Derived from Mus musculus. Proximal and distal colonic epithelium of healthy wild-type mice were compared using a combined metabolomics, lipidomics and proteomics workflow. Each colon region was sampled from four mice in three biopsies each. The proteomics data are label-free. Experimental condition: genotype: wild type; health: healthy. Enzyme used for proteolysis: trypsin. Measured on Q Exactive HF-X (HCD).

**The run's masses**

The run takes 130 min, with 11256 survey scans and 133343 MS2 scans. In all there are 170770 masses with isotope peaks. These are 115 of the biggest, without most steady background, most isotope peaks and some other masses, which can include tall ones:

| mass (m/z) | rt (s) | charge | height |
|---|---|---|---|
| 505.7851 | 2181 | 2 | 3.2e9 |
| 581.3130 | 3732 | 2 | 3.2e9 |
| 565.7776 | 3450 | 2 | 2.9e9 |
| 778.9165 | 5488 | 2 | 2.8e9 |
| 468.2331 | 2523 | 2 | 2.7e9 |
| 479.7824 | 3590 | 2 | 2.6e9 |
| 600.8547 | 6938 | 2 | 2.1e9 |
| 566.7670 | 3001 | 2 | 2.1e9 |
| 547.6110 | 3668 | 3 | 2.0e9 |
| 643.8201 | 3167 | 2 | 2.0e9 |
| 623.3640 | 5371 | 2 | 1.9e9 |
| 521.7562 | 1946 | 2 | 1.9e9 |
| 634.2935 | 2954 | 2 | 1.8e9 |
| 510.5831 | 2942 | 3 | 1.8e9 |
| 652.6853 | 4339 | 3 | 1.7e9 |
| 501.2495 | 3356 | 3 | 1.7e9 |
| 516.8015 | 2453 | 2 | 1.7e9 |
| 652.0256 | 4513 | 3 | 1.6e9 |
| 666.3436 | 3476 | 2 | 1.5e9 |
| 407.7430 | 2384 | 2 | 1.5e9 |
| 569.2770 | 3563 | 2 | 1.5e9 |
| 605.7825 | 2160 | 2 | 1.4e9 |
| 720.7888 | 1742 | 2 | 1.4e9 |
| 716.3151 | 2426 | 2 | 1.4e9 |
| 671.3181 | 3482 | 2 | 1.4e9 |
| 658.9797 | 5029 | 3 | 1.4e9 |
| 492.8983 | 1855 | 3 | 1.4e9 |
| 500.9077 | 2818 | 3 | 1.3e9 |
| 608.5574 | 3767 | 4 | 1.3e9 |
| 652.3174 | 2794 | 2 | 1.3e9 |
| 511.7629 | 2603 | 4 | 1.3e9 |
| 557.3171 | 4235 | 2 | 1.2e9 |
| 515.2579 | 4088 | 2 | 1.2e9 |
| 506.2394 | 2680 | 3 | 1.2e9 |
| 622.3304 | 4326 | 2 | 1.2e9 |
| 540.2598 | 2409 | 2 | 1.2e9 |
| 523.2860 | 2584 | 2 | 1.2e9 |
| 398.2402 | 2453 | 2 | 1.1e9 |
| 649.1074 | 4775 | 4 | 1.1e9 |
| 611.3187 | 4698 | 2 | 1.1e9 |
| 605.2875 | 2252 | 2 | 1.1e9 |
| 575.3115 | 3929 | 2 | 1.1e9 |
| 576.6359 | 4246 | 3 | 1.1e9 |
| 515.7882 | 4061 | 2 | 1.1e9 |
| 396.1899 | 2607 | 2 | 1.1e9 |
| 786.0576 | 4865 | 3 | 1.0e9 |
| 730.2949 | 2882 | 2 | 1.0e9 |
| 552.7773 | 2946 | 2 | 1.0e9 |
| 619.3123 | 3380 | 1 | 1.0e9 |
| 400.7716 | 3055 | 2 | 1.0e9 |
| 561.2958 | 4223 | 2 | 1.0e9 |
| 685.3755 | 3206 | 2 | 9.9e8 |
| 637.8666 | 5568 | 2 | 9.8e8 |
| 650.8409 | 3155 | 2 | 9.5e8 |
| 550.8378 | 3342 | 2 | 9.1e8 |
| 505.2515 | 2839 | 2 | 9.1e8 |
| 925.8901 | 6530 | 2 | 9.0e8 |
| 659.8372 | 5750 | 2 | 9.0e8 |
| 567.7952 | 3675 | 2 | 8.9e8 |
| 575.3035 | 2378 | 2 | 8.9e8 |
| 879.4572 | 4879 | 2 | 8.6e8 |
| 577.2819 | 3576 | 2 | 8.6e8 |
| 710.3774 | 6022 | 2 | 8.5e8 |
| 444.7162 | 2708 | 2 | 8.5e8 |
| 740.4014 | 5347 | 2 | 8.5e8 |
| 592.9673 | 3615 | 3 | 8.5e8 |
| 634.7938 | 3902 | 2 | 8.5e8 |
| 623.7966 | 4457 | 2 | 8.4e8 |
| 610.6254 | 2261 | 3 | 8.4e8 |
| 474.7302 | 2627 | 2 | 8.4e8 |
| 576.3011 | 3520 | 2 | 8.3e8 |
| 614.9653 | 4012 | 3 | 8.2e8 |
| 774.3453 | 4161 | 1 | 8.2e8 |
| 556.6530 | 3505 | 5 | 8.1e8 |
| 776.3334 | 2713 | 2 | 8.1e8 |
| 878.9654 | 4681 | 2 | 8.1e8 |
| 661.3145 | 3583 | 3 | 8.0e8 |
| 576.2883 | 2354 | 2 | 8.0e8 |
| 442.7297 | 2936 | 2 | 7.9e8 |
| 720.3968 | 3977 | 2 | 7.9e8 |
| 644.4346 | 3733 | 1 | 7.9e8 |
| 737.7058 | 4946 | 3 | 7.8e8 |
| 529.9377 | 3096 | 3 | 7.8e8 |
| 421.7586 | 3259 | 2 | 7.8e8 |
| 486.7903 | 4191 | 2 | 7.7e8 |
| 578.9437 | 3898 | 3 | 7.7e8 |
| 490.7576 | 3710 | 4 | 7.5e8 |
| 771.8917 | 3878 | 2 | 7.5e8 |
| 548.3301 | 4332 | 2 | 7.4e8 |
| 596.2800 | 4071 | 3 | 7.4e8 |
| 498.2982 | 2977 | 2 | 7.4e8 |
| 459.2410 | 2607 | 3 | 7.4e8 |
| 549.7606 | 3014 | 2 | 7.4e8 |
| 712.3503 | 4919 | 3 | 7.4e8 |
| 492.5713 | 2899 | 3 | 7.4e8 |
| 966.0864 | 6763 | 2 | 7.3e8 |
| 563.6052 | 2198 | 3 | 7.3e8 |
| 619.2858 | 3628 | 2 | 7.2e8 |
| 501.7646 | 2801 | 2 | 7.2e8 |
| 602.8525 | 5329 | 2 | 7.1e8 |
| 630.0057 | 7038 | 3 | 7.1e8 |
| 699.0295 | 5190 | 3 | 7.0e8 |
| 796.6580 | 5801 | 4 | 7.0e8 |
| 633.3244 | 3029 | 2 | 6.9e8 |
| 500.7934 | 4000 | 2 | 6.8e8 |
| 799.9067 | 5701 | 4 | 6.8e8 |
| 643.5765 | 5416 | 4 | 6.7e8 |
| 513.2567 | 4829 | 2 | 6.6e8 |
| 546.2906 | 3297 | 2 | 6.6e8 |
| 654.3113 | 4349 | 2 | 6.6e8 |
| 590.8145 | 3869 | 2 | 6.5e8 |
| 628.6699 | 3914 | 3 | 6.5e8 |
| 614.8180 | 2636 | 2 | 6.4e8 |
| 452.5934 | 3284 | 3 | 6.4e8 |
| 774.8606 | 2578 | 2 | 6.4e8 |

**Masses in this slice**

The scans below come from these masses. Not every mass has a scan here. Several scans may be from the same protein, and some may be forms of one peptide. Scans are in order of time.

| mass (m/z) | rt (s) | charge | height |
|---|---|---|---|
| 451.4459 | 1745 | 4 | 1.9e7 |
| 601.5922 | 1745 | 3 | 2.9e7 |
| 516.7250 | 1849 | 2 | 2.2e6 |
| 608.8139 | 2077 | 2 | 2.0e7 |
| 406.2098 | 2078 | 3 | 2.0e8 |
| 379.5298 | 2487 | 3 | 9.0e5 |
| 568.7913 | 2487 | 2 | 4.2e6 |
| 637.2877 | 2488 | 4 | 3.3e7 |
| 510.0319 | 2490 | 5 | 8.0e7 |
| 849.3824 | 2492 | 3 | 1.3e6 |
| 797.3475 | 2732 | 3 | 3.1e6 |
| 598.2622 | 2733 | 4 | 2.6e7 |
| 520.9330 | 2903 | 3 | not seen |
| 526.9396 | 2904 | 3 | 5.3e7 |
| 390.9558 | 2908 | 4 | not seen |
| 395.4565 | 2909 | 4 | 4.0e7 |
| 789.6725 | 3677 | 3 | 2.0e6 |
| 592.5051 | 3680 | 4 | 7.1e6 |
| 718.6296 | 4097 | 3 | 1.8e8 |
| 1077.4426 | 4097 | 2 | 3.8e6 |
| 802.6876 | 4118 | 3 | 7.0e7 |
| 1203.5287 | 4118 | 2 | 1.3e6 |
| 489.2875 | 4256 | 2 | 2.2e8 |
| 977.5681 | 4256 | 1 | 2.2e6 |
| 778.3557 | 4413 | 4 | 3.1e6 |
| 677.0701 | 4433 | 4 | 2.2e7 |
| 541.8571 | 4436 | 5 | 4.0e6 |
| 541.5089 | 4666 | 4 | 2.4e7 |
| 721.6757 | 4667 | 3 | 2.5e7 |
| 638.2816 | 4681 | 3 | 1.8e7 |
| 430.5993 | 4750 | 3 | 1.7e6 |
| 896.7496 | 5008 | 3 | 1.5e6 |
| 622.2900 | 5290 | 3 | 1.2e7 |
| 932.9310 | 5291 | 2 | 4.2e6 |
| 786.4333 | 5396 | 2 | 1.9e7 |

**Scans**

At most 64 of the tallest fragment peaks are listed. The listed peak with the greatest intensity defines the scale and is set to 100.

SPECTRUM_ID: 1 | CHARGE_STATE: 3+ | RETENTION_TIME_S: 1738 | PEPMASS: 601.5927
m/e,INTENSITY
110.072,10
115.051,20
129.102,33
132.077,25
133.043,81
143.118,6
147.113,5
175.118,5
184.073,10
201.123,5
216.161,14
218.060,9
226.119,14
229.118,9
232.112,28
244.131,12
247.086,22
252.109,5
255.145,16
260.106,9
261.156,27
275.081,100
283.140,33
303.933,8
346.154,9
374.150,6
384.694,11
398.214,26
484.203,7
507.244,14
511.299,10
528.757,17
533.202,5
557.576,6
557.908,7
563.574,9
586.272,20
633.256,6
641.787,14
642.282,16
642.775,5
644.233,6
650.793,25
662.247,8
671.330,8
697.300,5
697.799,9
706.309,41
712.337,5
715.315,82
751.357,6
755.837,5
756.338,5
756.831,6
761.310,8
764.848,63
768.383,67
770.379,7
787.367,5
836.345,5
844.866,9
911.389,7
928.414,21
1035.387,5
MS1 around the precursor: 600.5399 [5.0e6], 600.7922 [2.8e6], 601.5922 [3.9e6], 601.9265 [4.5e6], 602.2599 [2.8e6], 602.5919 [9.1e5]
Peak annotations: y1 +K 147.113; y2 +N 261.156; y3 +H 398.214; y4 +I 511.299; y5 +C[Carbamidomethyl] 671.330; y6 +P 768.383; y6^2 384.694; y7 +C[Carbamidomethyl] 928.414; y8^2 +K 528.757; y9^2 +D 586.272; y10^2 +E 650.793; y11^2 +E 715.315; y12^2 +V 764.848; y13^2 +C[Carbamidomethyl] 844.866; b2 +GG 115.051; b3 +C[Carbamidomethyl] 275.081; b4 +V 374.150; b9 1035.387; y1-18 129.102; y2-17 244.131; y6-17 751.357; y7-17 911.389; y10-18^2 641.787; y10-17^2 642.282; y11-18^2 706.309; y12-18^2 755.837; y12-17^2 756.338; y13-17^2 836.345; a3 247.086; a4 346.154; int. VE-28 201.123; int. GC[Carbamidomethyl] 218.060; int. VE 229.118; int. C[Carbamidomethyl]V-28 232.112; int. HN 252.109; int. C[Carbamidomethyl]V 260.106; int. EDKC[Carbamidomethyl] 533.202; imm(H) 110.072; imm(C(cam)) 133.043
ID: GGC[Carbamidomethyl]VEEDKC[Carbamidomethyl]PC[Carbamidomethyl]IHNK [confident]
Source protein: Mucin-2 (Muc2, Q80Z19)

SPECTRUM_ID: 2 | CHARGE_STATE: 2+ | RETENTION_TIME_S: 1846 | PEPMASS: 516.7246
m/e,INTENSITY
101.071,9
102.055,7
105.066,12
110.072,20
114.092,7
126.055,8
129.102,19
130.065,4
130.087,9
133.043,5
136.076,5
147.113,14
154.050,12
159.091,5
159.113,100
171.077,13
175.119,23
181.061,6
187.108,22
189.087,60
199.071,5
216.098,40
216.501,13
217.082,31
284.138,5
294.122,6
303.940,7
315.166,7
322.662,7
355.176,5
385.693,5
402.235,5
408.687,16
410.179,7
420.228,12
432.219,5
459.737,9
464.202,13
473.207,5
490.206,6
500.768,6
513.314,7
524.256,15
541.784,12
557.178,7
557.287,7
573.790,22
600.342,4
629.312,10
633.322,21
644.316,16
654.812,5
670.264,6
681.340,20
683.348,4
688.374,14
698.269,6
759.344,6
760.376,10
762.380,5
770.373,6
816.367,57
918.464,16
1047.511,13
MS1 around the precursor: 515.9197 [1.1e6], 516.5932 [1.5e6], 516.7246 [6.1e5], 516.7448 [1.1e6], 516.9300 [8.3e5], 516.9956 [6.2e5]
Peak annotations: y1 +K 147.113; y3 +C[Carbamidomethyl]L 420.228; y4 +H 557.287; y5 +S 644.316; y5^2 322.662; y6 +D 759.344; y7 +G 816.367; y7^2 408.687; y8^2 +E 473.207; b2 +SE 217.082; y1-18 129.102; y1-17 130.087; y8-18^2 464.202; b2-18 199.071; a2 189.087; imm(E) 102.055; imm(H) 110.072; imm(C(cam)) 133.043
ID: SEGDSHC[Carbamidomethyl]LK [confident]
Source protein: Mucin-2 (Muc2, Q80Z19)

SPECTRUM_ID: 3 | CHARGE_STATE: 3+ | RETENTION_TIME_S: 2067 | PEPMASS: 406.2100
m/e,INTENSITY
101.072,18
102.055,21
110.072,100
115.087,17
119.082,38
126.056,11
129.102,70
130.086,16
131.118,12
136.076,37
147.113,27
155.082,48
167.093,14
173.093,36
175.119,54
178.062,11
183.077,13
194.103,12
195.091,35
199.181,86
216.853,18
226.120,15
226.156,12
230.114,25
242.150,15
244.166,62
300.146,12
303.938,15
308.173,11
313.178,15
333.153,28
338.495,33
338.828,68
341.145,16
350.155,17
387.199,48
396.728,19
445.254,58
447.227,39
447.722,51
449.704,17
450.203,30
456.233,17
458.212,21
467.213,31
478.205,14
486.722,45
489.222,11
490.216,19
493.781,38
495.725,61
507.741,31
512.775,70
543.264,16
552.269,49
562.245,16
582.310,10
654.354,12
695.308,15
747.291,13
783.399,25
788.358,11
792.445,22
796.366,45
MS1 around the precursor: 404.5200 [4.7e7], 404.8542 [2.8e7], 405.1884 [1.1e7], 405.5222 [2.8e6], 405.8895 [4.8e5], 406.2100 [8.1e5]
Peak annotations: y1 +K 147.113; y2 +P 244.166; y6 796.366; y7^2 +H 467.213; y8^2 +G 495.725; y9^2 +I 552.269; y1-18 129.102; y1-17 130.086; y2-18 226.156; y7-18^2 458.212; y8-18^2 486.722; y9-18^2 543.264; a2 199.181; int. IGH 308.173; imm(Q) 101.072; imm(H) 110.072; imm(Y) 136.076
ID: LIGHTC[Carbamidomethyl]QYPK [confident]
Source protein: Mucin-2 (Muc2, Q80Z19)

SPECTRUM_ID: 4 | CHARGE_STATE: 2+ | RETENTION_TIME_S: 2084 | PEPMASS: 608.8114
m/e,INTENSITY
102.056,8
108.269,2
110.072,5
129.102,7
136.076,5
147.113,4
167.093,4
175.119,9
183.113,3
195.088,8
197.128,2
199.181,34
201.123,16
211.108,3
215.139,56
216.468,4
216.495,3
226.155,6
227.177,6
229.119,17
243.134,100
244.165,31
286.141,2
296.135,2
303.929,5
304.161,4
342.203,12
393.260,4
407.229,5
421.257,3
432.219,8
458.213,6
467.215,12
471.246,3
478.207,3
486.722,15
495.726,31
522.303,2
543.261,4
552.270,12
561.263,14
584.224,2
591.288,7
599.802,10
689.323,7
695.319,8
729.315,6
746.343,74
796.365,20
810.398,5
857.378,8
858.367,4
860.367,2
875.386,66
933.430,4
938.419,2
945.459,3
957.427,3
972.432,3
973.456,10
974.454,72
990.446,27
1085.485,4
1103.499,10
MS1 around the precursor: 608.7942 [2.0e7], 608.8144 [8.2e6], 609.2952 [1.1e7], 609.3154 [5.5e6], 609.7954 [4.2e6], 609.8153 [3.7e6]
The same neutral mass as scan 3, in a different charge state and at about the same time. The peaks in common include scan 3's y1, y2, y6, y7^2, y8^2 and y9^2.
Peak annotations: y1 +K 147.113; y2 +P 244.165; y3 +Y 407.229; y5 +C[Carbamidomethyl]Q 695.319; y6 +T 796.365; y7 +H 933.430; y7^2 467.215; y8 +G 990.446; y8^2 495.726; y9^2 +I 552.270; b2 +LI 227.177; b4 +GH 421.257; b5 +T 522.303; b7 +C[Carbamidomethyl]Q 810.398; b8 +Y 973.456; y1-18 129.102; y2-18 226.155; y7-18^2 458.213; y8-18 972.432; y8-18^2 486.722; y9-18^2 543.261; a2 199.181; a4 393.260; a8 945.459; precursor-18^2 599.802; int. GHT 296.135; imm(H) 110.072; imm(Y) 136.076
ID: LIGHTC[Carbamidomethyl]QYPK [confident]
Source protein: Mucin-2 (Muc2, Q80Z19)
Further peaks fit a co-eluting peptide: LEVEGQEQER [z=2] - y1 175.119; b2 243.134; y2 304.161; b3 342.203; y3 432.219; b4 471.246; y4 561.263; y5 689.323; y6 746.343; y7 875.386; y8 974.454; y9 1103.499

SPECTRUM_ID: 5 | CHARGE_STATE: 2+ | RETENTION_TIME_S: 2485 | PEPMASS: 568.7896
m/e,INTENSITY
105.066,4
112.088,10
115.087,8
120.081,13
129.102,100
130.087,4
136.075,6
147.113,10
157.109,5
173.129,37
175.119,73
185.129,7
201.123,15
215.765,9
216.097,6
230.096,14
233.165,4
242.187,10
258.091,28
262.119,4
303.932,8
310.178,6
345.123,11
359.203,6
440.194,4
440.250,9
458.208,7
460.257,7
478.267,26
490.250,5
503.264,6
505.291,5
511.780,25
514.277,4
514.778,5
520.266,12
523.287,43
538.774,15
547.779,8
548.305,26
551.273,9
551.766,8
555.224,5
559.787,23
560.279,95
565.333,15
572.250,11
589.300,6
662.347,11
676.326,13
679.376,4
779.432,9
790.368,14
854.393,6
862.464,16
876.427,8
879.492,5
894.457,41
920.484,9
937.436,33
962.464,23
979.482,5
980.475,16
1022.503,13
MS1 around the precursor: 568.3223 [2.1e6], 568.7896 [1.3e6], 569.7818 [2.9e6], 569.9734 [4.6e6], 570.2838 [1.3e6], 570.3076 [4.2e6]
Peak annotations: y1 +R 175.119; y4 +PHR 565.333; y5 +N 679.376; y7 +SL 879.492; y7^2 440.250; y8^2 +C[Carbamidomethyl] 520.266; b2 +PC[Carbamidomethyl] 258.091; b3 +S 345.123; b4 +L 458.208; b5 +N 572.250; b8 +PHR 962.464; y1-18 157.109; y4-17 548.305; y5-17 662.347; y7-17 862.464; y8-17 1022.503; b4-18 440.194; b5-17 555.224; a2 230.096; precursor-18^2 559.787; precursor-17^2 560.279; int. SL-28 173.129; int. SL 201.123; imm(R-17) 112.088
ID: PC[Carbamidomethyl]SLNPHRR [confident]
Source protein: Mucin-2 (Muc2, Q80Z19)

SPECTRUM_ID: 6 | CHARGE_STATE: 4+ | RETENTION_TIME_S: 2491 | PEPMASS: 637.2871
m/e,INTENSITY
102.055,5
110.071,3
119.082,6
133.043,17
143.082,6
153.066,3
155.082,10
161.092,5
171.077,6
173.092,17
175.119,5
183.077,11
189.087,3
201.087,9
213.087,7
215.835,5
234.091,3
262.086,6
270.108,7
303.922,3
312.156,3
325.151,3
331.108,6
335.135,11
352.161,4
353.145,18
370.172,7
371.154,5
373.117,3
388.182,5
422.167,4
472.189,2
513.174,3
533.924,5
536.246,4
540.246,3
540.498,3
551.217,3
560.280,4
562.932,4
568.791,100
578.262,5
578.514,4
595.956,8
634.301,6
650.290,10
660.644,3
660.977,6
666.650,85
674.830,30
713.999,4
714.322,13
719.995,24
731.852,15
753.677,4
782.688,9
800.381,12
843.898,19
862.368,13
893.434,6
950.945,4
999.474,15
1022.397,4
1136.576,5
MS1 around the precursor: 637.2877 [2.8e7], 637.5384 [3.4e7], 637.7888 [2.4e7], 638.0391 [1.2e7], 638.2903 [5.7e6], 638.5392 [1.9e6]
Peak annotations: y1 +R 175.119; y9 1136.576; y9^2 568.791; y11^2 +PD 674.830; y12^2 +N 731.852; y13^2 +H 800.381; y13^3 533.924; y14^2 +S 843.898; y14^3 562.932; y15^2 +V 893.434; y15^3 595.956; y16^2 +D 950.945; y16^3 634.301; y17^2 +P 999.474; y17^3 666.650; y18^3 +C[Carbamidomethyl] 719.995; y19^3 +T 753.677; y20^3 +S 782.688; b2 +EA 201.087; y9-17^2 560.280; b2-18 183.077; b3-18 270.108; b4-18 371.154; a1 102.055; a2 173.092; int. ST-28 161.092; int. ST-18 171.077; int. ST 189.087; int. PD 213.087; int. TC[Carbamidomethyl]-28 234.091; int. TC[Carbamidomethyl] 262.086; int. PDV 312.156; int. C[Carbamidomethyl]PD 373.117; int. C[Carbamidomethyl]PDV 472.189; int. PDVSH 536.246; int. PDVSHN 650.290; imm(H) 110.071; imm(C(cam)) 133.043
ID: EASTC[Carbamidomethyl]PDVSHNPDPC[Carbamidomethyl]SLNPHRR [confident]
Source protein: Mucin-2 (Muc2, Q80Z19)

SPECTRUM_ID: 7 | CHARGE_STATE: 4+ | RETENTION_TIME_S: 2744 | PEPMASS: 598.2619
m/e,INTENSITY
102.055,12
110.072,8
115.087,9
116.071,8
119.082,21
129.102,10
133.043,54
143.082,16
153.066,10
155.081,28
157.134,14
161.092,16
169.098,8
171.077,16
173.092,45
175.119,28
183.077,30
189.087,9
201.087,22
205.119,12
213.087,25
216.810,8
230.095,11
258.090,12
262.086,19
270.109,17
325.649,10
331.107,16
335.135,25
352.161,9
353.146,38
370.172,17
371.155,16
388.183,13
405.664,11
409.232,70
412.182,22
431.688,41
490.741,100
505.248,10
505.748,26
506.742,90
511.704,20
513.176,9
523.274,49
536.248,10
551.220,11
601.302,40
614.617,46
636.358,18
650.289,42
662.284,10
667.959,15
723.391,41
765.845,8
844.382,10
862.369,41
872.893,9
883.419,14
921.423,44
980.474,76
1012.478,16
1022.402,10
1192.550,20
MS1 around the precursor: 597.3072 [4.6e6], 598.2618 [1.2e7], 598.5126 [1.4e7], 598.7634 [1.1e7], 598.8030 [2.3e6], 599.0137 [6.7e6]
Against scan 6, this peptide measures about 156.10 Da lighter. Shared peaks include scan 6's b2 and y1. Moved by the same mass, divided by the ion's charge: scan 6's y9 to 980.474 (y8 here), y9^2 to 490.741 (y8^2 here), y14^2 to 765.845 (y13^2 here), y16^2 to 872.893 (y15^2 here), y17^2 to 921.423 (y16^2 here).
Peak annotations: y1 +R 175.119; y3 +PH 409.232; y3^2 205.119; y4 +N 523.274; y5 +L 636.358; y6 +S 723.391; y7 +C[Carbamidomethyl] 883.419; y8 +P 980.474; y8^2 490.741; y10 +PD 1192.550; y13^2 +SHN 765.845; y15^2 +DV 872.893; y16^2 +P 921.423; y16^3 614.617; y17^3 +C[Carbamidomethyl] 667.959; b2 +EA 201.087; b2-18 183.077; b3-18 270.109; b4-18 371.155; a1 102.055; a2 173.092; int. ST-28 161.092; int. ST-18 171.077; int. ST 189.087; int. PD 213.087; int. C[Carbamidomethyl]P-28 230.095; int. C[Carbamidomethyl]P 258.090; int. TC[Carbamidomethyl] 262.086; int. PDVSH 536.248; int. PDVSHN 650.289; imm(H) 110.072; imm(C(cam)) 133.043
ID: EASTC[Carbamidomethyl]PDVSHNPDPC[Carbamidomethyl]SLNPHR [confident]
Source protein: Mucin-2 (Muc2, Q80Z19)

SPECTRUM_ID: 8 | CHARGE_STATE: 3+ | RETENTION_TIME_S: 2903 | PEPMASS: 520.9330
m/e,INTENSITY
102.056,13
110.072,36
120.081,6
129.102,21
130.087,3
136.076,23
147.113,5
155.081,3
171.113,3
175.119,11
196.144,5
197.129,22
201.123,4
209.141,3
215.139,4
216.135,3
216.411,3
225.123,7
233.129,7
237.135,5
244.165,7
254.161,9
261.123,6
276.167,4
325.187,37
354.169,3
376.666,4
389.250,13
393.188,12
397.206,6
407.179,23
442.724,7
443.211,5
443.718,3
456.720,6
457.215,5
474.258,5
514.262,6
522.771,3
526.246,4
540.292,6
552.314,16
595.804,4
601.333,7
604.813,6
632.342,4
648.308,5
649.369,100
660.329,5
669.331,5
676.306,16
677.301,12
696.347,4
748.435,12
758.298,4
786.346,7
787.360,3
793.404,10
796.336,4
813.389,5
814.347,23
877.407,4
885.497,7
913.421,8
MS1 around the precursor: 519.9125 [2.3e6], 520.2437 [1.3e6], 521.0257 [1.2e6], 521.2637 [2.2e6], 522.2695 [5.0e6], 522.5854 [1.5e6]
Peak annotations: y1 +R 175.119; y2 +T 276.167; y3 +I 389.250; y4 +Y 552.314; y5 +P 649.369; y5^2 325.187; y6 +V 748.435; y7 +H 885.497; y9^2 +GH 540.292; y10^2 +E[Dehydrated] 595.804; y11^2 +E 660.329; b6 676.306; b8^2 +HV 456.720; y5-17 632.342; b2-17 225.123; b3-17 354.169; b7-17 796.336; a6 648.308; int. VP 197.129; int. HV-28 209.141; int. IT 215.139; int. PY-28 233.129; int. HV 237.135; int. PY 261.123; imm(E) 102.056; imm(H) 110.072; imm(Y) 136.076
ID: QLEE[Dehydrated]GHHVPYITR [possible]; alternatively QLE[Dehydrated]EGHHVPYITR [unlikely]
Source protein: Mucin-2 (Muc2, Q80Z19)

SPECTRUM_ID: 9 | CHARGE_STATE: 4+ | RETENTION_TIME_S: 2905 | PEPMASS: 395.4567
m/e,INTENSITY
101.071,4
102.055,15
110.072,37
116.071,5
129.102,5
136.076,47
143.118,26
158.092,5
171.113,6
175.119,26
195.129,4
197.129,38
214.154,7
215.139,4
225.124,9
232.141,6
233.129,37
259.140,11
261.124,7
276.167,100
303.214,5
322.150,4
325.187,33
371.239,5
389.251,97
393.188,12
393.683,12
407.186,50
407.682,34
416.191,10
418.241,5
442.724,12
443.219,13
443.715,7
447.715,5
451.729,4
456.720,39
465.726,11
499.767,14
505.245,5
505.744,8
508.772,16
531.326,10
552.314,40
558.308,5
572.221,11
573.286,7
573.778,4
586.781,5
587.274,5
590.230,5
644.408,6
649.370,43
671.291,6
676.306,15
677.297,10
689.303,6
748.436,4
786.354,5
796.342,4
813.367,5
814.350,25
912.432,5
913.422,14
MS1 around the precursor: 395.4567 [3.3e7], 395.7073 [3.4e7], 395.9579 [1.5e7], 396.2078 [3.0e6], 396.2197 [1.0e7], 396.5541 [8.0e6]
Peak annotations: y1 +R 175.119; y2 +T 276.167; y3 +I 389.251; y3^2 195.129; y4 +Y 552.314; y5 +P 649.370; y5^2 325.187; y6 +V 748.436; b7^2 416.191; b8^2 +V 465.726; y1-17 158.092; y2-17 259.140; y3-18 371.239; b2-17 225.124; b6-18 676.306; b7-18 813.367; b7-17 814.350; b7-18^2 407.186; b7-17^2 407.682; b8-18 912.432; b8-17 913.422; b8-18^2 456.720; b9-18^2 505.245; b9-17^2 505.744; b10-18^2 586.781; b10-17^2 587.274; a1 101.071; a2 214.154; int. VP 197.129; int. IT 215.139; int. PY-28 233.129; int. PY 261.124; imm(E) 102.055; imm(H) 110.072; imm(Y) 136.076
ID: QLEEGHHVPYITR [confident]
Source protein: Mucin-2 (Muc2, Q80Z19)

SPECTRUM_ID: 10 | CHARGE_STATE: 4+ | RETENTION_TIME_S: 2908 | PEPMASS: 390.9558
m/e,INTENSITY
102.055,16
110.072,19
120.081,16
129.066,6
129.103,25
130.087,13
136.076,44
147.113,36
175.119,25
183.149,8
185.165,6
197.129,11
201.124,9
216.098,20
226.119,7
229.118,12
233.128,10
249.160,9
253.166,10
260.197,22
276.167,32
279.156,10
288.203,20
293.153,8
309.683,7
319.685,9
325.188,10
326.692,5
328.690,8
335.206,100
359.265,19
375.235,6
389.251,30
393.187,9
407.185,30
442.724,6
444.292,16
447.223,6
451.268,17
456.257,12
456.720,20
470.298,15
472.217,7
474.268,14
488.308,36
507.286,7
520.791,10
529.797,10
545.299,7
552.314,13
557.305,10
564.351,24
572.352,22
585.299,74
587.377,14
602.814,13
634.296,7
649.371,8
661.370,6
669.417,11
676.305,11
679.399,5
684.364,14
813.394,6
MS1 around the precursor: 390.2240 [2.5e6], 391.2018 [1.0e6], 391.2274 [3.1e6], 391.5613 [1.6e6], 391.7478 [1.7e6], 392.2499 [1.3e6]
Peak annotations: y1 +R 175.119; y2 +T 276.167; y3 +I 389.251; y4 +Y 552.314; y5 +P 649.371; y5^2 325.188; b6 676.305; b7^2 +H 407.185; b8^2 +V 456.720; imm(E) 102.055; imm(H) 110.072; imm(Y) 136.076
ID: QLE[Dehydrated]EGHHVPYITR [possible]; alternatively QLEE[Dehydrated]GHHVPYITR [possible]
Source protein: Mucin-2 (Muc2, Q80Z19)

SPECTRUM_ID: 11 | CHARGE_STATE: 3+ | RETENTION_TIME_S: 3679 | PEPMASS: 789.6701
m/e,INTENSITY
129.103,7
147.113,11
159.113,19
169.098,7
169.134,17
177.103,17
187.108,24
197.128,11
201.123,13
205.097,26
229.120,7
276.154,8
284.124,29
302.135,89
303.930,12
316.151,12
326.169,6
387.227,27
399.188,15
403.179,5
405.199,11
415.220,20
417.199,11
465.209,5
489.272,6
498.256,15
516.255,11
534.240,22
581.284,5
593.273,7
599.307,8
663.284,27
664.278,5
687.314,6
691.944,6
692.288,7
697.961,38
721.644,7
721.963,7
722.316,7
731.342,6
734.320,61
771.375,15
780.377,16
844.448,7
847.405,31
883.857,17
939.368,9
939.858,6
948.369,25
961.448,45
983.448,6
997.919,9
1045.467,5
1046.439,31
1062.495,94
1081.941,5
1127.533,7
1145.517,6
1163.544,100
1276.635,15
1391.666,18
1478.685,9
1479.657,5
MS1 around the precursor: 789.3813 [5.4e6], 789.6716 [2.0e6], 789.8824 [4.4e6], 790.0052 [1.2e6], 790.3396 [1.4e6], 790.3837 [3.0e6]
Peak annotations: y4 489.272; y8 983.448; y15^2 883.857; y16^2 +E 948.369; y17^2 +V 997.919; y18^2 +P 1046.439; y19^2 +A 1081.941; b2 +GF 205.097; b17^2 939.858; y16-18^2 939.368; a2 177.103
ID: GFAPVEGC[Carbamidomethyl]GC[Carbamidomethyl]PDHTFMDEKGR [probable]
Source protein: Mucin-2 (Muc2, Q80Z19)

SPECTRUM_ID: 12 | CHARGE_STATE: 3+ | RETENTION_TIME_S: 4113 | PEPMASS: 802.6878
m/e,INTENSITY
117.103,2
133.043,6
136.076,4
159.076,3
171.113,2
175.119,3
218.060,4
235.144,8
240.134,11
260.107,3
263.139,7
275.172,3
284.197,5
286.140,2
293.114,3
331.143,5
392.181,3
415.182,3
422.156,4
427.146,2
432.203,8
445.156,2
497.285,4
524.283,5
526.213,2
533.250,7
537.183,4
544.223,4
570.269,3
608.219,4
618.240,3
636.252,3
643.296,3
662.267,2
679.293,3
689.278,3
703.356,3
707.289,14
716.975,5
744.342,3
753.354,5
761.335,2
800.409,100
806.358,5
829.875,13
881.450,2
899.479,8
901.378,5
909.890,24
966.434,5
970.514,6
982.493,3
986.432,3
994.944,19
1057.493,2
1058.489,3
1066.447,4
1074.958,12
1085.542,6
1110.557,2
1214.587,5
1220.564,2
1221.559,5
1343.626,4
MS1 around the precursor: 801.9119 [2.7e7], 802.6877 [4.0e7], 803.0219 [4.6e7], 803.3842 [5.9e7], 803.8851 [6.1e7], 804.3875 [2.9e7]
Peak annotations: y1 +R 175.119; y4 +FTT 524.283; y6 +ND 753.354; y7 +K 881.450; y8 +T 982.493; y9 +Q 1110.557; y12^2 +FDD 744.342; y14^2 +GN 829.875; y15^2 +C[Carbamidomethyl] 909.890; y16^2 +L 966.434; y17^2 +G 994.944; y18^2 +C[Carbamidomethyl] 1074.958; y18^3 716.975; b2 +GT 159.076; b10 1066.447; y17-17^2 986.432; b3-18 240.134; b6-18 570.269; int. C[Carbamidomethyl]GL 331.143; imm(C(cam)) 133.043
ID: GTVC[Carbamidomethyl]GLC[Carbamidomethyl]GNFDDQTKNDFTTR [confident]
Source protein: Mucin-2 (Muc2, Q80Z19)
Further peaks fit a co-eluting peptide: VYEEDAVPGLTPC[Carbamidomethyl]R [z=2] - b2 263.139; b3 392.181; y3 432.203; y4 533.250; b5 636.252; y6 703.356; b6 707.289; y7 800.409; b7 806.358; y8 899.479; y9 970.514; y10 1085.542; y11 1214.587; y12 1343.626

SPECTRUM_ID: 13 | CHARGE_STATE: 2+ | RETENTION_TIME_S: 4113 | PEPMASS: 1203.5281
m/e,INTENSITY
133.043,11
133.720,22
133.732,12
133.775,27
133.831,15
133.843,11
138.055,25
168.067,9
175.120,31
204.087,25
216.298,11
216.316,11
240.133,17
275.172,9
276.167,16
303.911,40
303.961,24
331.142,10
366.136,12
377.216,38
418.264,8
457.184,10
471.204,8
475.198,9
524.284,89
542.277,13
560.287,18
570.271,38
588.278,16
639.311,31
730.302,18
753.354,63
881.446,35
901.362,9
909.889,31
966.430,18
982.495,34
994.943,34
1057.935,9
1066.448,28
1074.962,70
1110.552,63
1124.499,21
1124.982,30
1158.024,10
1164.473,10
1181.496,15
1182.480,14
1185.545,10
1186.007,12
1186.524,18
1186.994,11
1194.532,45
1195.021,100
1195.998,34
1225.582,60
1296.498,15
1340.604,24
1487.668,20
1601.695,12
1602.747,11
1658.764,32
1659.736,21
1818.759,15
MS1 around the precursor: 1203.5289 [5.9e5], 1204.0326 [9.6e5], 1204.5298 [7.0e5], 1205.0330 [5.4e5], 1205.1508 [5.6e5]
The same neutral mass as scan 12, in a different charge state and at about the same time. The peaks in common include scan 12's y6, y7, y8, y9, y15^2, y16^2, y17^2 and y18^2.
Peak annotations: y1 +R 175.120; y2 +T 276.167; y3 +T 377.216; y4 +F 524.284; y5 +D 639.311; y6 +N 753.354; y7 +K 881.446; y8 +T 982.495; y9 +Q 1110.552; y10 +D 1225.582; y11 +D 1340.604; y12 +F 1487.668; y13 +N 1601.695; y14 +G 1658.764; y15 +C[Carbamidomethyl] 1818.759; y15^2 909.889; y16^2 +L 966.430; y17^2 +G 994.943; y18^2 +C[Carbamidomethyl] 1074.962; y19^2 +V 1124.499; b5 475.198; b6 +L 588.278; b10 1066.448; b12 +DD 1296.498; b3-18 240.133; b5-18 457.184; b6-18 570.271; b7-18 730.302; b9-18 901.362; a6 560.287; precursor-18^2 1194.532; precursor-17^2 1195.021; int. C[Carbamidomethyl]GL 331.142; imm(C(cam)) 133.043
ID: GTVC[Carbamidomethyl]GLC[Carbamidomethyl]GNFDDQTKNDFTTR [confident]
Source protein: Mucin-2 (Muc2, Q80Z19)

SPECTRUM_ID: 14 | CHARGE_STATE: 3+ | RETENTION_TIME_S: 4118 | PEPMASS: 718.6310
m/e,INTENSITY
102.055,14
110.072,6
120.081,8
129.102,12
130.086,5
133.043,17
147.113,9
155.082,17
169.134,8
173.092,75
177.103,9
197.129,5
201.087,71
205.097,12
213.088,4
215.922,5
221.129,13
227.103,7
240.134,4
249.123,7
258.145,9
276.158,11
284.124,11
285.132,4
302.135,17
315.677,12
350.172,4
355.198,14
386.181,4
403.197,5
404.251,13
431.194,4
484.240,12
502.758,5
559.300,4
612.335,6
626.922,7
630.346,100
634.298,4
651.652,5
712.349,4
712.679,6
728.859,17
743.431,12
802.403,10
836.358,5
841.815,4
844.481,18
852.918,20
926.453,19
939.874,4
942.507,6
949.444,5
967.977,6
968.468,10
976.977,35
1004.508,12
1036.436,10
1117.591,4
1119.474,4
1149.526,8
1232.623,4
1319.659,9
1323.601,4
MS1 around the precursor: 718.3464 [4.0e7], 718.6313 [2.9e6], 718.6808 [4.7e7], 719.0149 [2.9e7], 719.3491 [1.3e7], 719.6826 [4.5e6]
Relative to scan 11, the neutral mass is about 213.12 Da lighter. Recurring here: scan 11's b2 and b17^2. Shifted by that mass, divided by the ion's charge: that scan's y4 to 276.158 (y2 here), y16^2 to 841.815 (y14^2 here).
Peak annotations: y1 +K 147.113; y2 +E 276.158; y9 1119.474; y14^2 841.815; y16^3 +PV 626.922; b2 +GF 205.097; b17^2 939.874; y1-18 129.102; y1-17 130.086; y2-18 258.145; a2 177.103; imm(E) 102.055; imm(H) 110.072; imm(F) 120.081; imm(C(cam)) 133.043
ID: GFAPVEGC[Carbamidomethyl]GC[Carbamidomethyl]PDHTFMDEK [probable]
Source protein: Mucin-2 (Muc2, Q80Z19)

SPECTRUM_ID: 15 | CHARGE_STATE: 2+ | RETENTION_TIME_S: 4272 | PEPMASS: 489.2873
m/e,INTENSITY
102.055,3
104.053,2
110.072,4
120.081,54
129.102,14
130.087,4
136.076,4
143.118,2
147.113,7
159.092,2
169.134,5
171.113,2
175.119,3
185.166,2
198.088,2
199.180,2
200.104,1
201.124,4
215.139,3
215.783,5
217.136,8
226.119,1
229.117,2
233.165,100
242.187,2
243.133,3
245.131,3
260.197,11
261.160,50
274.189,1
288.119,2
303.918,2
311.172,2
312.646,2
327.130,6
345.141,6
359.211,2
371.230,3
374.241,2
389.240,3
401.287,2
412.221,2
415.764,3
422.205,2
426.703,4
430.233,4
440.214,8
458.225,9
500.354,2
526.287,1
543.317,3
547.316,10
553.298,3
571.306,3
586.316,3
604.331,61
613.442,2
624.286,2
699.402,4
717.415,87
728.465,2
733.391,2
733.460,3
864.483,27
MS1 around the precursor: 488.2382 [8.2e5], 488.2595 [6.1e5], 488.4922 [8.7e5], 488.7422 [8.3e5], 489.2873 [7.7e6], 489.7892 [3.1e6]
Peak annotations: y1 +K 147.113; y2 +L 260.197; y3 +E 389.240; y6 +GGT 604.331; y7 +I 717.415; y7^2 359.211; y8 +F 864.483; b2 +IF 261.160; b3 +I 374.241; y1-18 129.102; y1-17 130.087; y2-18 242.187; y3-18 371.230; y6-18 586.316; y7-18 699.402; a2 233.165; int. IG-28 143.118; int. IG 171.113; int. EL-28 215.139; int. EL 243.133; int. GTE 288.119; int. GGTE 345.141; imm(E) 102.055; imm(F) 120.081
ID: IFIGGTELK [confident]
Source protein: Mucin-2 (Muc2, Q80Z19)

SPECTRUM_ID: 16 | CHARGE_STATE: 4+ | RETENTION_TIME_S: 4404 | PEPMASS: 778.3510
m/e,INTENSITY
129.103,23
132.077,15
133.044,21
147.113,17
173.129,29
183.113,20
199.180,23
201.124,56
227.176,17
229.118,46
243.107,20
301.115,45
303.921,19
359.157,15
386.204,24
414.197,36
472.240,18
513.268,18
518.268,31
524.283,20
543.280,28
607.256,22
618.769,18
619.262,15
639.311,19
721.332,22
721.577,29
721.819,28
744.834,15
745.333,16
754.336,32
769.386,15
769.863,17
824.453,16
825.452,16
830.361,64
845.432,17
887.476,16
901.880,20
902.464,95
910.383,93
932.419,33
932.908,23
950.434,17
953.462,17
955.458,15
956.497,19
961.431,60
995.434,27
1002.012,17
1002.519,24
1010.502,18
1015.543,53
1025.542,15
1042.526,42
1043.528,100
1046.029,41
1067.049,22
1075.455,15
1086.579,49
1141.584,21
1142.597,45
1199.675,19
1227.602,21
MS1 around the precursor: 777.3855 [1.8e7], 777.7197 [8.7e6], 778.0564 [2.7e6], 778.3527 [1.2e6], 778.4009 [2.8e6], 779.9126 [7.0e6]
Peak annotations: y4 524.283; y5 +D 639.311; y6 +N[Deamidated] 754.336; y12^2 744.834; y14^2 +GN 830.361; y15^2 +C[Carbamidomethyl] 910.383; y15^3 607.256; y17^2 +GL 995.434; y18^2 +C[Carbamidomethyl] 1075.455; y25^3 961.431; b2 +LD 229.118; a2 201.124; int. KN[Deamidated]D 359.157; imm(C(cam)) 133.044; y12^2+i 745.333
ID: LDPSYKGTVC[Carbamidomethyl]GLC[Carbamidomethyl]GNFDDQTKN[Deamidated]DFTTR [probable]
Source protein: Mucin-2 (Muc2, Q80Z19)

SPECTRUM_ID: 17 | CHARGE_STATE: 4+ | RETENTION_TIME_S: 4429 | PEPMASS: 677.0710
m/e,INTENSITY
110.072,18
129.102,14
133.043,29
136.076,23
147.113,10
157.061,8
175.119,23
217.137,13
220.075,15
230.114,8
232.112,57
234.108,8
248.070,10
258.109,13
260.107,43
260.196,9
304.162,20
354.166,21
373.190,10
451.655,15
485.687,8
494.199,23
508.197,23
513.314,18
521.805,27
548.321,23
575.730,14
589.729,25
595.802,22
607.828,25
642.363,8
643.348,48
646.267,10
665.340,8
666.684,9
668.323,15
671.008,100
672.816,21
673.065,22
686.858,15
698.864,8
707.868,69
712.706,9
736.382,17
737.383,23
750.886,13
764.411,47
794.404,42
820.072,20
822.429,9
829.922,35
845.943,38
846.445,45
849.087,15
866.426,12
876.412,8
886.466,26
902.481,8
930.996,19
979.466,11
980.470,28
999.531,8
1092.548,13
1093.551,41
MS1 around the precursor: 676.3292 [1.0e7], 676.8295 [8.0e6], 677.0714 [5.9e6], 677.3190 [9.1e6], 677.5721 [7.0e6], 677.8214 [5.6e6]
Peak annotations: y1 +R 175.119; y2 +E 304.162; y8^2 521.805; y10^2 +GD 607.828; y11^2 +A 643.348; y12^2 +E 707.868; y13^2 +L 764.411; y14^2 +Y 845.943; y15^2 +L 902.481; y16^2 +G 930.996; y17^2 +H 999.531; y17^3 666.684; y20^3 +C[Carbamidomethyl]YH 820.072; y21^3 +S 849.087; b2 +C[Carbamidomethyl]S 248.070; b7^2 451.655; b8^2 +L 508.197; b9^2 +Y 589.729; b10^2 +L 646.267; y12-18^2 698.864; a1 133.043; a2 220.075; precursor-17^4 672.816; int. QE-28 230.114; int. QE 258.109; imm(H) 110.072; imm(Y) 136.076; precursor-17^4+i 673.065; y14^2+i 846.445
ID: C[Carbamidomethyl]SC[Carbamidomethyl]YHHGLYLEAGDVILRQEER [confident]
Source protein: Mucin-2 (Muc2, Q80Z19)

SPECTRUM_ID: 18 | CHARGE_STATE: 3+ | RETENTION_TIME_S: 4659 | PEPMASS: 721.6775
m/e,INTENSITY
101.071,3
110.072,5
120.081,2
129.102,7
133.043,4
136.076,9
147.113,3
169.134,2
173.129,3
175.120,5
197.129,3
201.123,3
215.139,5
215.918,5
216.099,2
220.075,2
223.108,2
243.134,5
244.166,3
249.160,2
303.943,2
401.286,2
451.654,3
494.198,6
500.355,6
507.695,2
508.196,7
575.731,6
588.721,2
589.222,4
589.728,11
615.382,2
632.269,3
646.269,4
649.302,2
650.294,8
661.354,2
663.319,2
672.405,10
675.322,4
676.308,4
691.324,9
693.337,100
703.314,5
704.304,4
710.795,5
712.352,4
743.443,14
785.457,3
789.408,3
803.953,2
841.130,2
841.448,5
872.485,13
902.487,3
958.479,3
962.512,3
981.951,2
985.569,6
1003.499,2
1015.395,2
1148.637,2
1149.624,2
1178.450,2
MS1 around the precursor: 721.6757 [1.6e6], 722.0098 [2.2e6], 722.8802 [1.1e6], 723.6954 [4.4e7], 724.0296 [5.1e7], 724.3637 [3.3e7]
Against scan 17, the neutral mass is about 542.24 Da lighter. The peaks in common include scan 17's b7^2, b8^2, b9^2, b10^2 and y1.
Peak annotations: y1 +R 175.120; y3 +IL 401.286; y4 +V 500.355; y5 +D 615.382; y6 +G 672.405; y7 +A 743.443; y8 +E 872.485; y9 +L 985.569; y10 +Y 1148.637; y16^2 958.479; b7^2 451.654; b8 +L 1015.395; b8^2 508.196; b9 +Y 1178.450; b9^2 589.728; b10^2 +L 646.269; b11^2 +E 710.795; a1 133.043; a2 220.075; imm(H) 110.072; imm(Y) 136.076
ID: C[Carbamidomethyl]SC[Carbamidomethyl]YHHGLYLEAGDVILR [confident]
Source protein: Mucin-2 (Muc2, Q80Z19)

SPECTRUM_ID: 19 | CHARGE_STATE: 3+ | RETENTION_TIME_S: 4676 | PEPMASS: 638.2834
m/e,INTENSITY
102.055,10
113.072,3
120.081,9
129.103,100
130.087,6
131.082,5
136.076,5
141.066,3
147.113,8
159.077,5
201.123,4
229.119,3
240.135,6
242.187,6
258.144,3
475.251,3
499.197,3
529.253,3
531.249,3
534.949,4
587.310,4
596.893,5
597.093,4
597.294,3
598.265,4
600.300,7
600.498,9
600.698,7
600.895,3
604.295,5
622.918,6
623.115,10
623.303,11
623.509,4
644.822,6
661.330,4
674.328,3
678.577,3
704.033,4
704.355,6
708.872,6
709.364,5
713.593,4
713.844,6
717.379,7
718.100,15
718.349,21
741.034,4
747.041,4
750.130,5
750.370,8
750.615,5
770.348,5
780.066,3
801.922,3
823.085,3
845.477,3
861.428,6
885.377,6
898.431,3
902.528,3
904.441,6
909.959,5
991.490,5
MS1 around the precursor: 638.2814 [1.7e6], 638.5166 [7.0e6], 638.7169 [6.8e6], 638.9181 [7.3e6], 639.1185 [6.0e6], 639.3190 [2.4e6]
Peak annotations: y1 +K 147.113; y6 770.348; y7 +D 885.377; b4 499.197; b5 +V 598.265; y1-18 129.103; y1-17 130.087; imm(E) 102.055; imm(F) 120.081
ID: DHM[Oxidation]VVTSELDFGNSW[Dioxidation]K [unlikely]
Source protein: Mucin-2 (Muc2, Q80Z19), if the peptide is right

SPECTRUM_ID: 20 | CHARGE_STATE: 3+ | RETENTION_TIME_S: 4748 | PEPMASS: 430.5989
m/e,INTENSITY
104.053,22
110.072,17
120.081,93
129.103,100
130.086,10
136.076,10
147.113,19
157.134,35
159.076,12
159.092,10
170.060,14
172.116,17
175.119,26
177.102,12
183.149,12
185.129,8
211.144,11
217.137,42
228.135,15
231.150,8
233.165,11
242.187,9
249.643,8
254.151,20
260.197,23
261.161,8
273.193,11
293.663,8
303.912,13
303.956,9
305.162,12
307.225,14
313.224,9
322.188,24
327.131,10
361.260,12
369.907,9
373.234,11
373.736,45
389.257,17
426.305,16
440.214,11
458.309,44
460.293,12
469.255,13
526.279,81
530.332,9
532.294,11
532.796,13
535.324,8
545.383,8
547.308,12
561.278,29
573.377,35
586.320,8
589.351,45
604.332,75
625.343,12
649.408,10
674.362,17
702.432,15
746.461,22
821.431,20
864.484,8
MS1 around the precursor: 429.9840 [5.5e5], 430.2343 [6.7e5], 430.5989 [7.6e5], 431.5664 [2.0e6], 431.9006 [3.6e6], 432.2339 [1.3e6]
Against scan 15, this peptide measures about 312.21 Da heavier. Recurring here: that scan's y1, y2, y6 and y8. Moved by the same mass: scan 15's b2 to 573.377 (b5 here).
Peak annotations: y1 +K 147.113; y2 +L 260.197; y5 +GTE 547.308; y6 +G 604.332; y8 +FI 864.484; b2 +AI 185.129; b3 +K 313.224; b4 +I 426.305; b5 +F 573.377; y1-18 129.103; y1-17 130.086; y2-18 242.187; y6-18 586.320; y6-18^2 293.663; a2 157.134; a5 545.383; int. IGG 228.135; imm(F) 120.081
ID: AIKIFIGGTELK [confident]
Source protein: Mucin-2 (Muc2, Q80Z19)
Further peaks fit a co-eluting peptide: KFISDKDASVVGFFR [z=4] - y1 175.119; y2 322.188; b3 389.257; y3 469.255; y4 526.279; y5 625.343

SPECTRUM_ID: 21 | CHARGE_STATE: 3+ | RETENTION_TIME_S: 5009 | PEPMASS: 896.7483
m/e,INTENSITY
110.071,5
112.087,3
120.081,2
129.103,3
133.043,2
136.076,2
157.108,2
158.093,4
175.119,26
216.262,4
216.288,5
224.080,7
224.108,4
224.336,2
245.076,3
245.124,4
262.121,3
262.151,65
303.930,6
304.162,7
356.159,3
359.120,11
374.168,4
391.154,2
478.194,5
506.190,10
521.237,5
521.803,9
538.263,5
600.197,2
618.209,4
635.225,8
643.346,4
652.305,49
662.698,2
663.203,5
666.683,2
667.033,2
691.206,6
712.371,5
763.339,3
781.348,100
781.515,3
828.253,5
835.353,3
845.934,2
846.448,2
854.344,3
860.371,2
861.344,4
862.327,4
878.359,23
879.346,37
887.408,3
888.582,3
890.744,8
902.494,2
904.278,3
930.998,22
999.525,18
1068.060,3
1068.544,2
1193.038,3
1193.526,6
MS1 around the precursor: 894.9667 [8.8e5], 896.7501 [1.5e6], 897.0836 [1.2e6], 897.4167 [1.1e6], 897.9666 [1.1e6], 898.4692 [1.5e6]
Peak annotations: y1 +R 175.119; y2 +E 304.162; y8^2 521.803; y11^2 +AGD 643.346; y14^2 +YLE 845.934; y15^2 +L 902.494; y16^2 +G 930.998; y17^2 +H 999.525; y18^2 +H 1068.060; b5 691.206; b6 +H 828.253; b20^2 1193.038; y1-18 157.108; y1-17 158.093; a5 663.203; precursor-18^3 890.744; imm(H) 110.071; imm(R-17) 112.087; imm(C(cam)) 133.043; imm(Y) 136.076
ID: C[Pyro-carbamidomethyl]SC[Carbamidomethyl]YHHGLYLEAGDVILRQEER [possible]
Source protein: Mucin-2 (Muc2, Q80Z19), if the peptide is right

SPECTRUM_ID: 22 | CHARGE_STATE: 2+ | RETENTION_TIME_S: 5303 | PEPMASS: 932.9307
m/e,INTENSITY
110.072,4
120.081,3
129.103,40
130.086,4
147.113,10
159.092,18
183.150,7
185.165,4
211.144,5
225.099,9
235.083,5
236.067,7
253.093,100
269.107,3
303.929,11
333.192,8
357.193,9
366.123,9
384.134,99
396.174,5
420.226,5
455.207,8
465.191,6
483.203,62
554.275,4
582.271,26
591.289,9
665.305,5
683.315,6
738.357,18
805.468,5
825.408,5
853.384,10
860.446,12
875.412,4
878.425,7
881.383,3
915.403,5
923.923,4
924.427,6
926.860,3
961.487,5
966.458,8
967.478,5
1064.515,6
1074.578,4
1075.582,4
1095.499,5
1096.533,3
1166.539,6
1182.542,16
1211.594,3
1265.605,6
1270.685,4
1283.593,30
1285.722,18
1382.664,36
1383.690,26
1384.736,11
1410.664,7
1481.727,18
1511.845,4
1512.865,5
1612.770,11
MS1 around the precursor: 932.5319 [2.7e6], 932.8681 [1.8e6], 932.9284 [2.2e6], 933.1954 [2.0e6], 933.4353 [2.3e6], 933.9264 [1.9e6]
Peak annotations: y1 +K 147.113; y2 +W 333.192; y3 +S 420.226; y5 +GN 591.289; y6 +F 738.357; y7 +D 853.384; y10 +SEL 1182.542; y11 +T 1283.593; y12 +V 1382.664; y13 +V 1481.727; y14 +M 1612.770; y15^2 +H 875.412; b2 +DH 253.093; b3 +M 384.134; b4 +V 483.203; b5 +V 582.271; b6 +T 683.315; y1-18 129.103; y1-17 130.086; b2-18 235.083; b3-18 366.123; b4-18 465.191; b6-18 665.305; b8-18 881.383; a2 225.099; a4 455.207; a5 554.275; precursor-18^2 923.923; int. HM 269.107; imm(H) 110.072; imm(F) 120.081; imm(W) 159.092; precursor-18^2+i 924.427
ID: DHMVVTSELDFGNSWK [confident]
Source protein: Mucin-2 (Muc2, Q80Z19)

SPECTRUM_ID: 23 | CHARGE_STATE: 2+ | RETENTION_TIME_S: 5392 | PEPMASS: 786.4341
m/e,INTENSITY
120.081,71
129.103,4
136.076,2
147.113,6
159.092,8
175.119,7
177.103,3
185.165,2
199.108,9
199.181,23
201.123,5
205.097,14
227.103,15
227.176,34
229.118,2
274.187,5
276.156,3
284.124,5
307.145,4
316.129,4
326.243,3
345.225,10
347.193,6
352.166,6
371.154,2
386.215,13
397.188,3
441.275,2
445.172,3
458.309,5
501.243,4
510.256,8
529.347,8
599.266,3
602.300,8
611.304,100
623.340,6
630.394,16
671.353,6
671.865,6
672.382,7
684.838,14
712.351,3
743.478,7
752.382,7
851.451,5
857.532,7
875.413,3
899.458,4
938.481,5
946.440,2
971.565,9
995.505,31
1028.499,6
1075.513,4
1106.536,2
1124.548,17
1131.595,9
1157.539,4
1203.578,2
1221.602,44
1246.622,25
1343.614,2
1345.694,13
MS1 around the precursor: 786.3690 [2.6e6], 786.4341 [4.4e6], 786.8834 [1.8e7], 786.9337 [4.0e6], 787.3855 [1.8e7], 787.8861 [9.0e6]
Peak annotations: y1 +R 175.119; y2 +V 274.187; y3 +A 345.225; y4 +L 458.309; y5 +A 529.347; y6 +T 630.394; y7 +L 743.478; y9 +NN 971.565; y10 +C[Carbamidomethyl] 1131.595; y11 +D 1246.622; y12 +V 1345.694; b2 +IL 227.176; b3 +V 326.243; b4 +D 441.275; a2 199.181
ID: ILVDC[Carbamidomethyl]NNLTALAVR [confident]
Source protein: Mucin-2 (Muc2, Q80Z19)
Further peaks fit a co-eluting peptide: FGFPEGSVELYAEK [z=2] - y1 147.113; b2 205.097; y2 276.156; y3 347.193; b3 352.166; y4 510.256; y5 623.340; y6 752.382; y7 851.451; y8 938.481; y9 995.505; y10 1124.548; y11 1221.602

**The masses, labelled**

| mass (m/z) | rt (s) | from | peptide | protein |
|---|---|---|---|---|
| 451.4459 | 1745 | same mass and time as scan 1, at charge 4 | GGC[Carbamidomethyl]VEEDKC[Carbamidomethyl]PC[Carbamidomethyl]IHNK | Muc2 |
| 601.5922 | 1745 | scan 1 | GGC[Carbamidomethyl]VEEDKC[Carbamidomethyl]PC[Carbamidomethyl]IHNK | Muc2 |
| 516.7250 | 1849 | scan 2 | SEGDSHC[Carbamidomethyl]LK | Muc2 |
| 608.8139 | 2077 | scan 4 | LIGHTC[Carbamidomethyl]QYPK | Muc2 |
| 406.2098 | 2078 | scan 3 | LIGHTC[Carbamidomethyl]QYPK | Muc2 |
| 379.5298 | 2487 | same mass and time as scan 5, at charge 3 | PC[Carbamidomethyl]SLNPHRR | Muc2 |
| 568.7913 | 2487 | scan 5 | PC[Carbamidomethyl]SLNPHRR | Muc2 |
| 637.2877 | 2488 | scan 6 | EASTC[Carbamidomethyl]PDVSHNPDPC[Carbamidomethyl]SLNPHRR | Muc2 |
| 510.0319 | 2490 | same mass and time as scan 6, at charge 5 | EASTC[Carbamidomethyl]PDVSHNPDPC[Carbamidomethyl]SLNPHRR | Muc2 |
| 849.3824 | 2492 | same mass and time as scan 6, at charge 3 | EASTC[Carbamidomethyl]PDVSHNPDPC[Carbamidomethyl]SLNPHRR | Muc2 |
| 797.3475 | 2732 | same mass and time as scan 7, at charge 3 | EASTC[Carbamidomethyl]PDVSHNPDPC[Carbamidomethyl]SLNPHR | Muc2 |
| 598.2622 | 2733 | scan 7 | EASTC[Carbamidomethyl]PDVSHNPDPC[Carbamidomethyl]SLNPHR | Muc2 |
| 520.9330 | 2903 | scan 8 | QLEE[Dehydrated]GHHVPYITR (site uncertain) | Muc2 |
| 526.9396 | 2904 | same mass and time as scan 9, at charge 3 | QLEEGHHVPYITR | Muc2 |
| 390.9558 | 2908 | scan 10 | QLE[Dehydrated]EGHHVPYITR (site uncertain) | Muc2 |
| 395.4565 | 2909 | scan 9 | QLEEGHHVPYITR | Muc2 |
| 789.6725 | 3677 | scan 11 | GFAPVEGC[Carbamidomethyl]GC[Carbamidomethyl]PDHTFMDEKGR | Muc2 |
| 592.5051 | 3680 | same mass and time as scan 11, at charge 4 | GFAPVEGC[Carbamidomethyl]GC[Carbamidomethyl]PDHTFMDEKGR | Muc2 |
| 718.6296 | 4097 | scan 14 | GFAPVEGC[Carbamidomethyl]GC[Carbamidomethyl]PDHTFMDEK | Muc2 |
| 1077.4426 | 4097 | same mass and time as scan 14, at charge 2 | GFAPVEGC[Carbamidomethyl]GC[Carbamidomethyl]PDHTFMDEK | Muc2 |
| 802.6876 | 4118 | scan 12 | GTVC[Carbamidomethyl]GLC[Carbamidomethyl]GNFDDQTKNDFTTR | Muc2 |
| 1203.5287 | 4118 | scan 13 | GTVC[Carbamidomethyl]GLC[Carbamidomethyl]GNFDDQTKNDFTTR | Muc2 |
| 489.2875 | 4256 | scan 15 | IFIGGTELK | Muc2 |
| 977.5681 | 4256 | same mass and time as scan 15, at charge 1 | IFIGGTELK | Muc2 |
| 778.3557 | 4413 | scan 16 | LDPSYKGTVC[Carbamidomethyl]GLC[Carbamidomethyl]GNFDDQTKN[Deamidated]DFTTR | Muc2 |
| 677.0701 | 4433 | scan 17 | C[Carbamidomethyl]SC[Carbamidomethyl]YHHGLYLEAGDVILRQEER | Muc2 |
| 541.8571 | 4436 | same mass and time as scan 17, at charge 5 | C[Carbamidomethyl]SC[Carbamidomethyl]YHHGLYLEAGDVILRQEER | Muc2 |
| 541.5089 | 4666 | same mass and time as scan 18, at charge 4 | C[Carbamidomethyl]SC[Carbamidomethyl]YHHGLYLEAGDVILR | Muc2 |
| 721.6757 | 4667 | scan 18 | C[Carbamidomethyl]SC[Carbamidomethyl]YHHGLYLEAGDVILR | Muc2 |
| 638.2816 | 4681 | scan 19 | DHM[Oxidation]VVTSELDFGNSW[Dioxidation]K (only a guess) | Muc2, if the peptide is right |
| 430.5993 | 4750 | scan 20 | AIKIFIGGTELK | Muc2 |
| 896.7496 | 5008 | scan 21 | C[Pyro-carbamidomethyl]SC[Carbamidomethyl]YHHGLYLEAGDVILRQEER (only a guess) | Muc2, if the peptide is right |
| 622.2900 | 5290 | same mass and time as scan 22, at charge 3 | DHMVVTSELDFGNSWK | Muc2 |
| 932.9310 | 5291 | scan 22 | DHMVVTSELDFGNSWK | Muc2 |
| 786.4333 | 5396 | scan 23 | ILVDC[Carbamidomethyl]NNLTALAVR | Muc2 |

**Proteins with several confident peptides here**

- Scans 1, 2, 3, 4, 5, 6, 7, 8, 9, 10, 11, 12, 13, 14, 15, 16, 17, 18, 20, 22 and 23: 17 peptides of Mucin-2 (Muc2, Q80Z19). These scans cover residues 680-709, 716-737, 752-775, 810-824, 917-928, 938-950 and 978-1042 of its 4576 residues. Scans 19 and 21 may belong here too.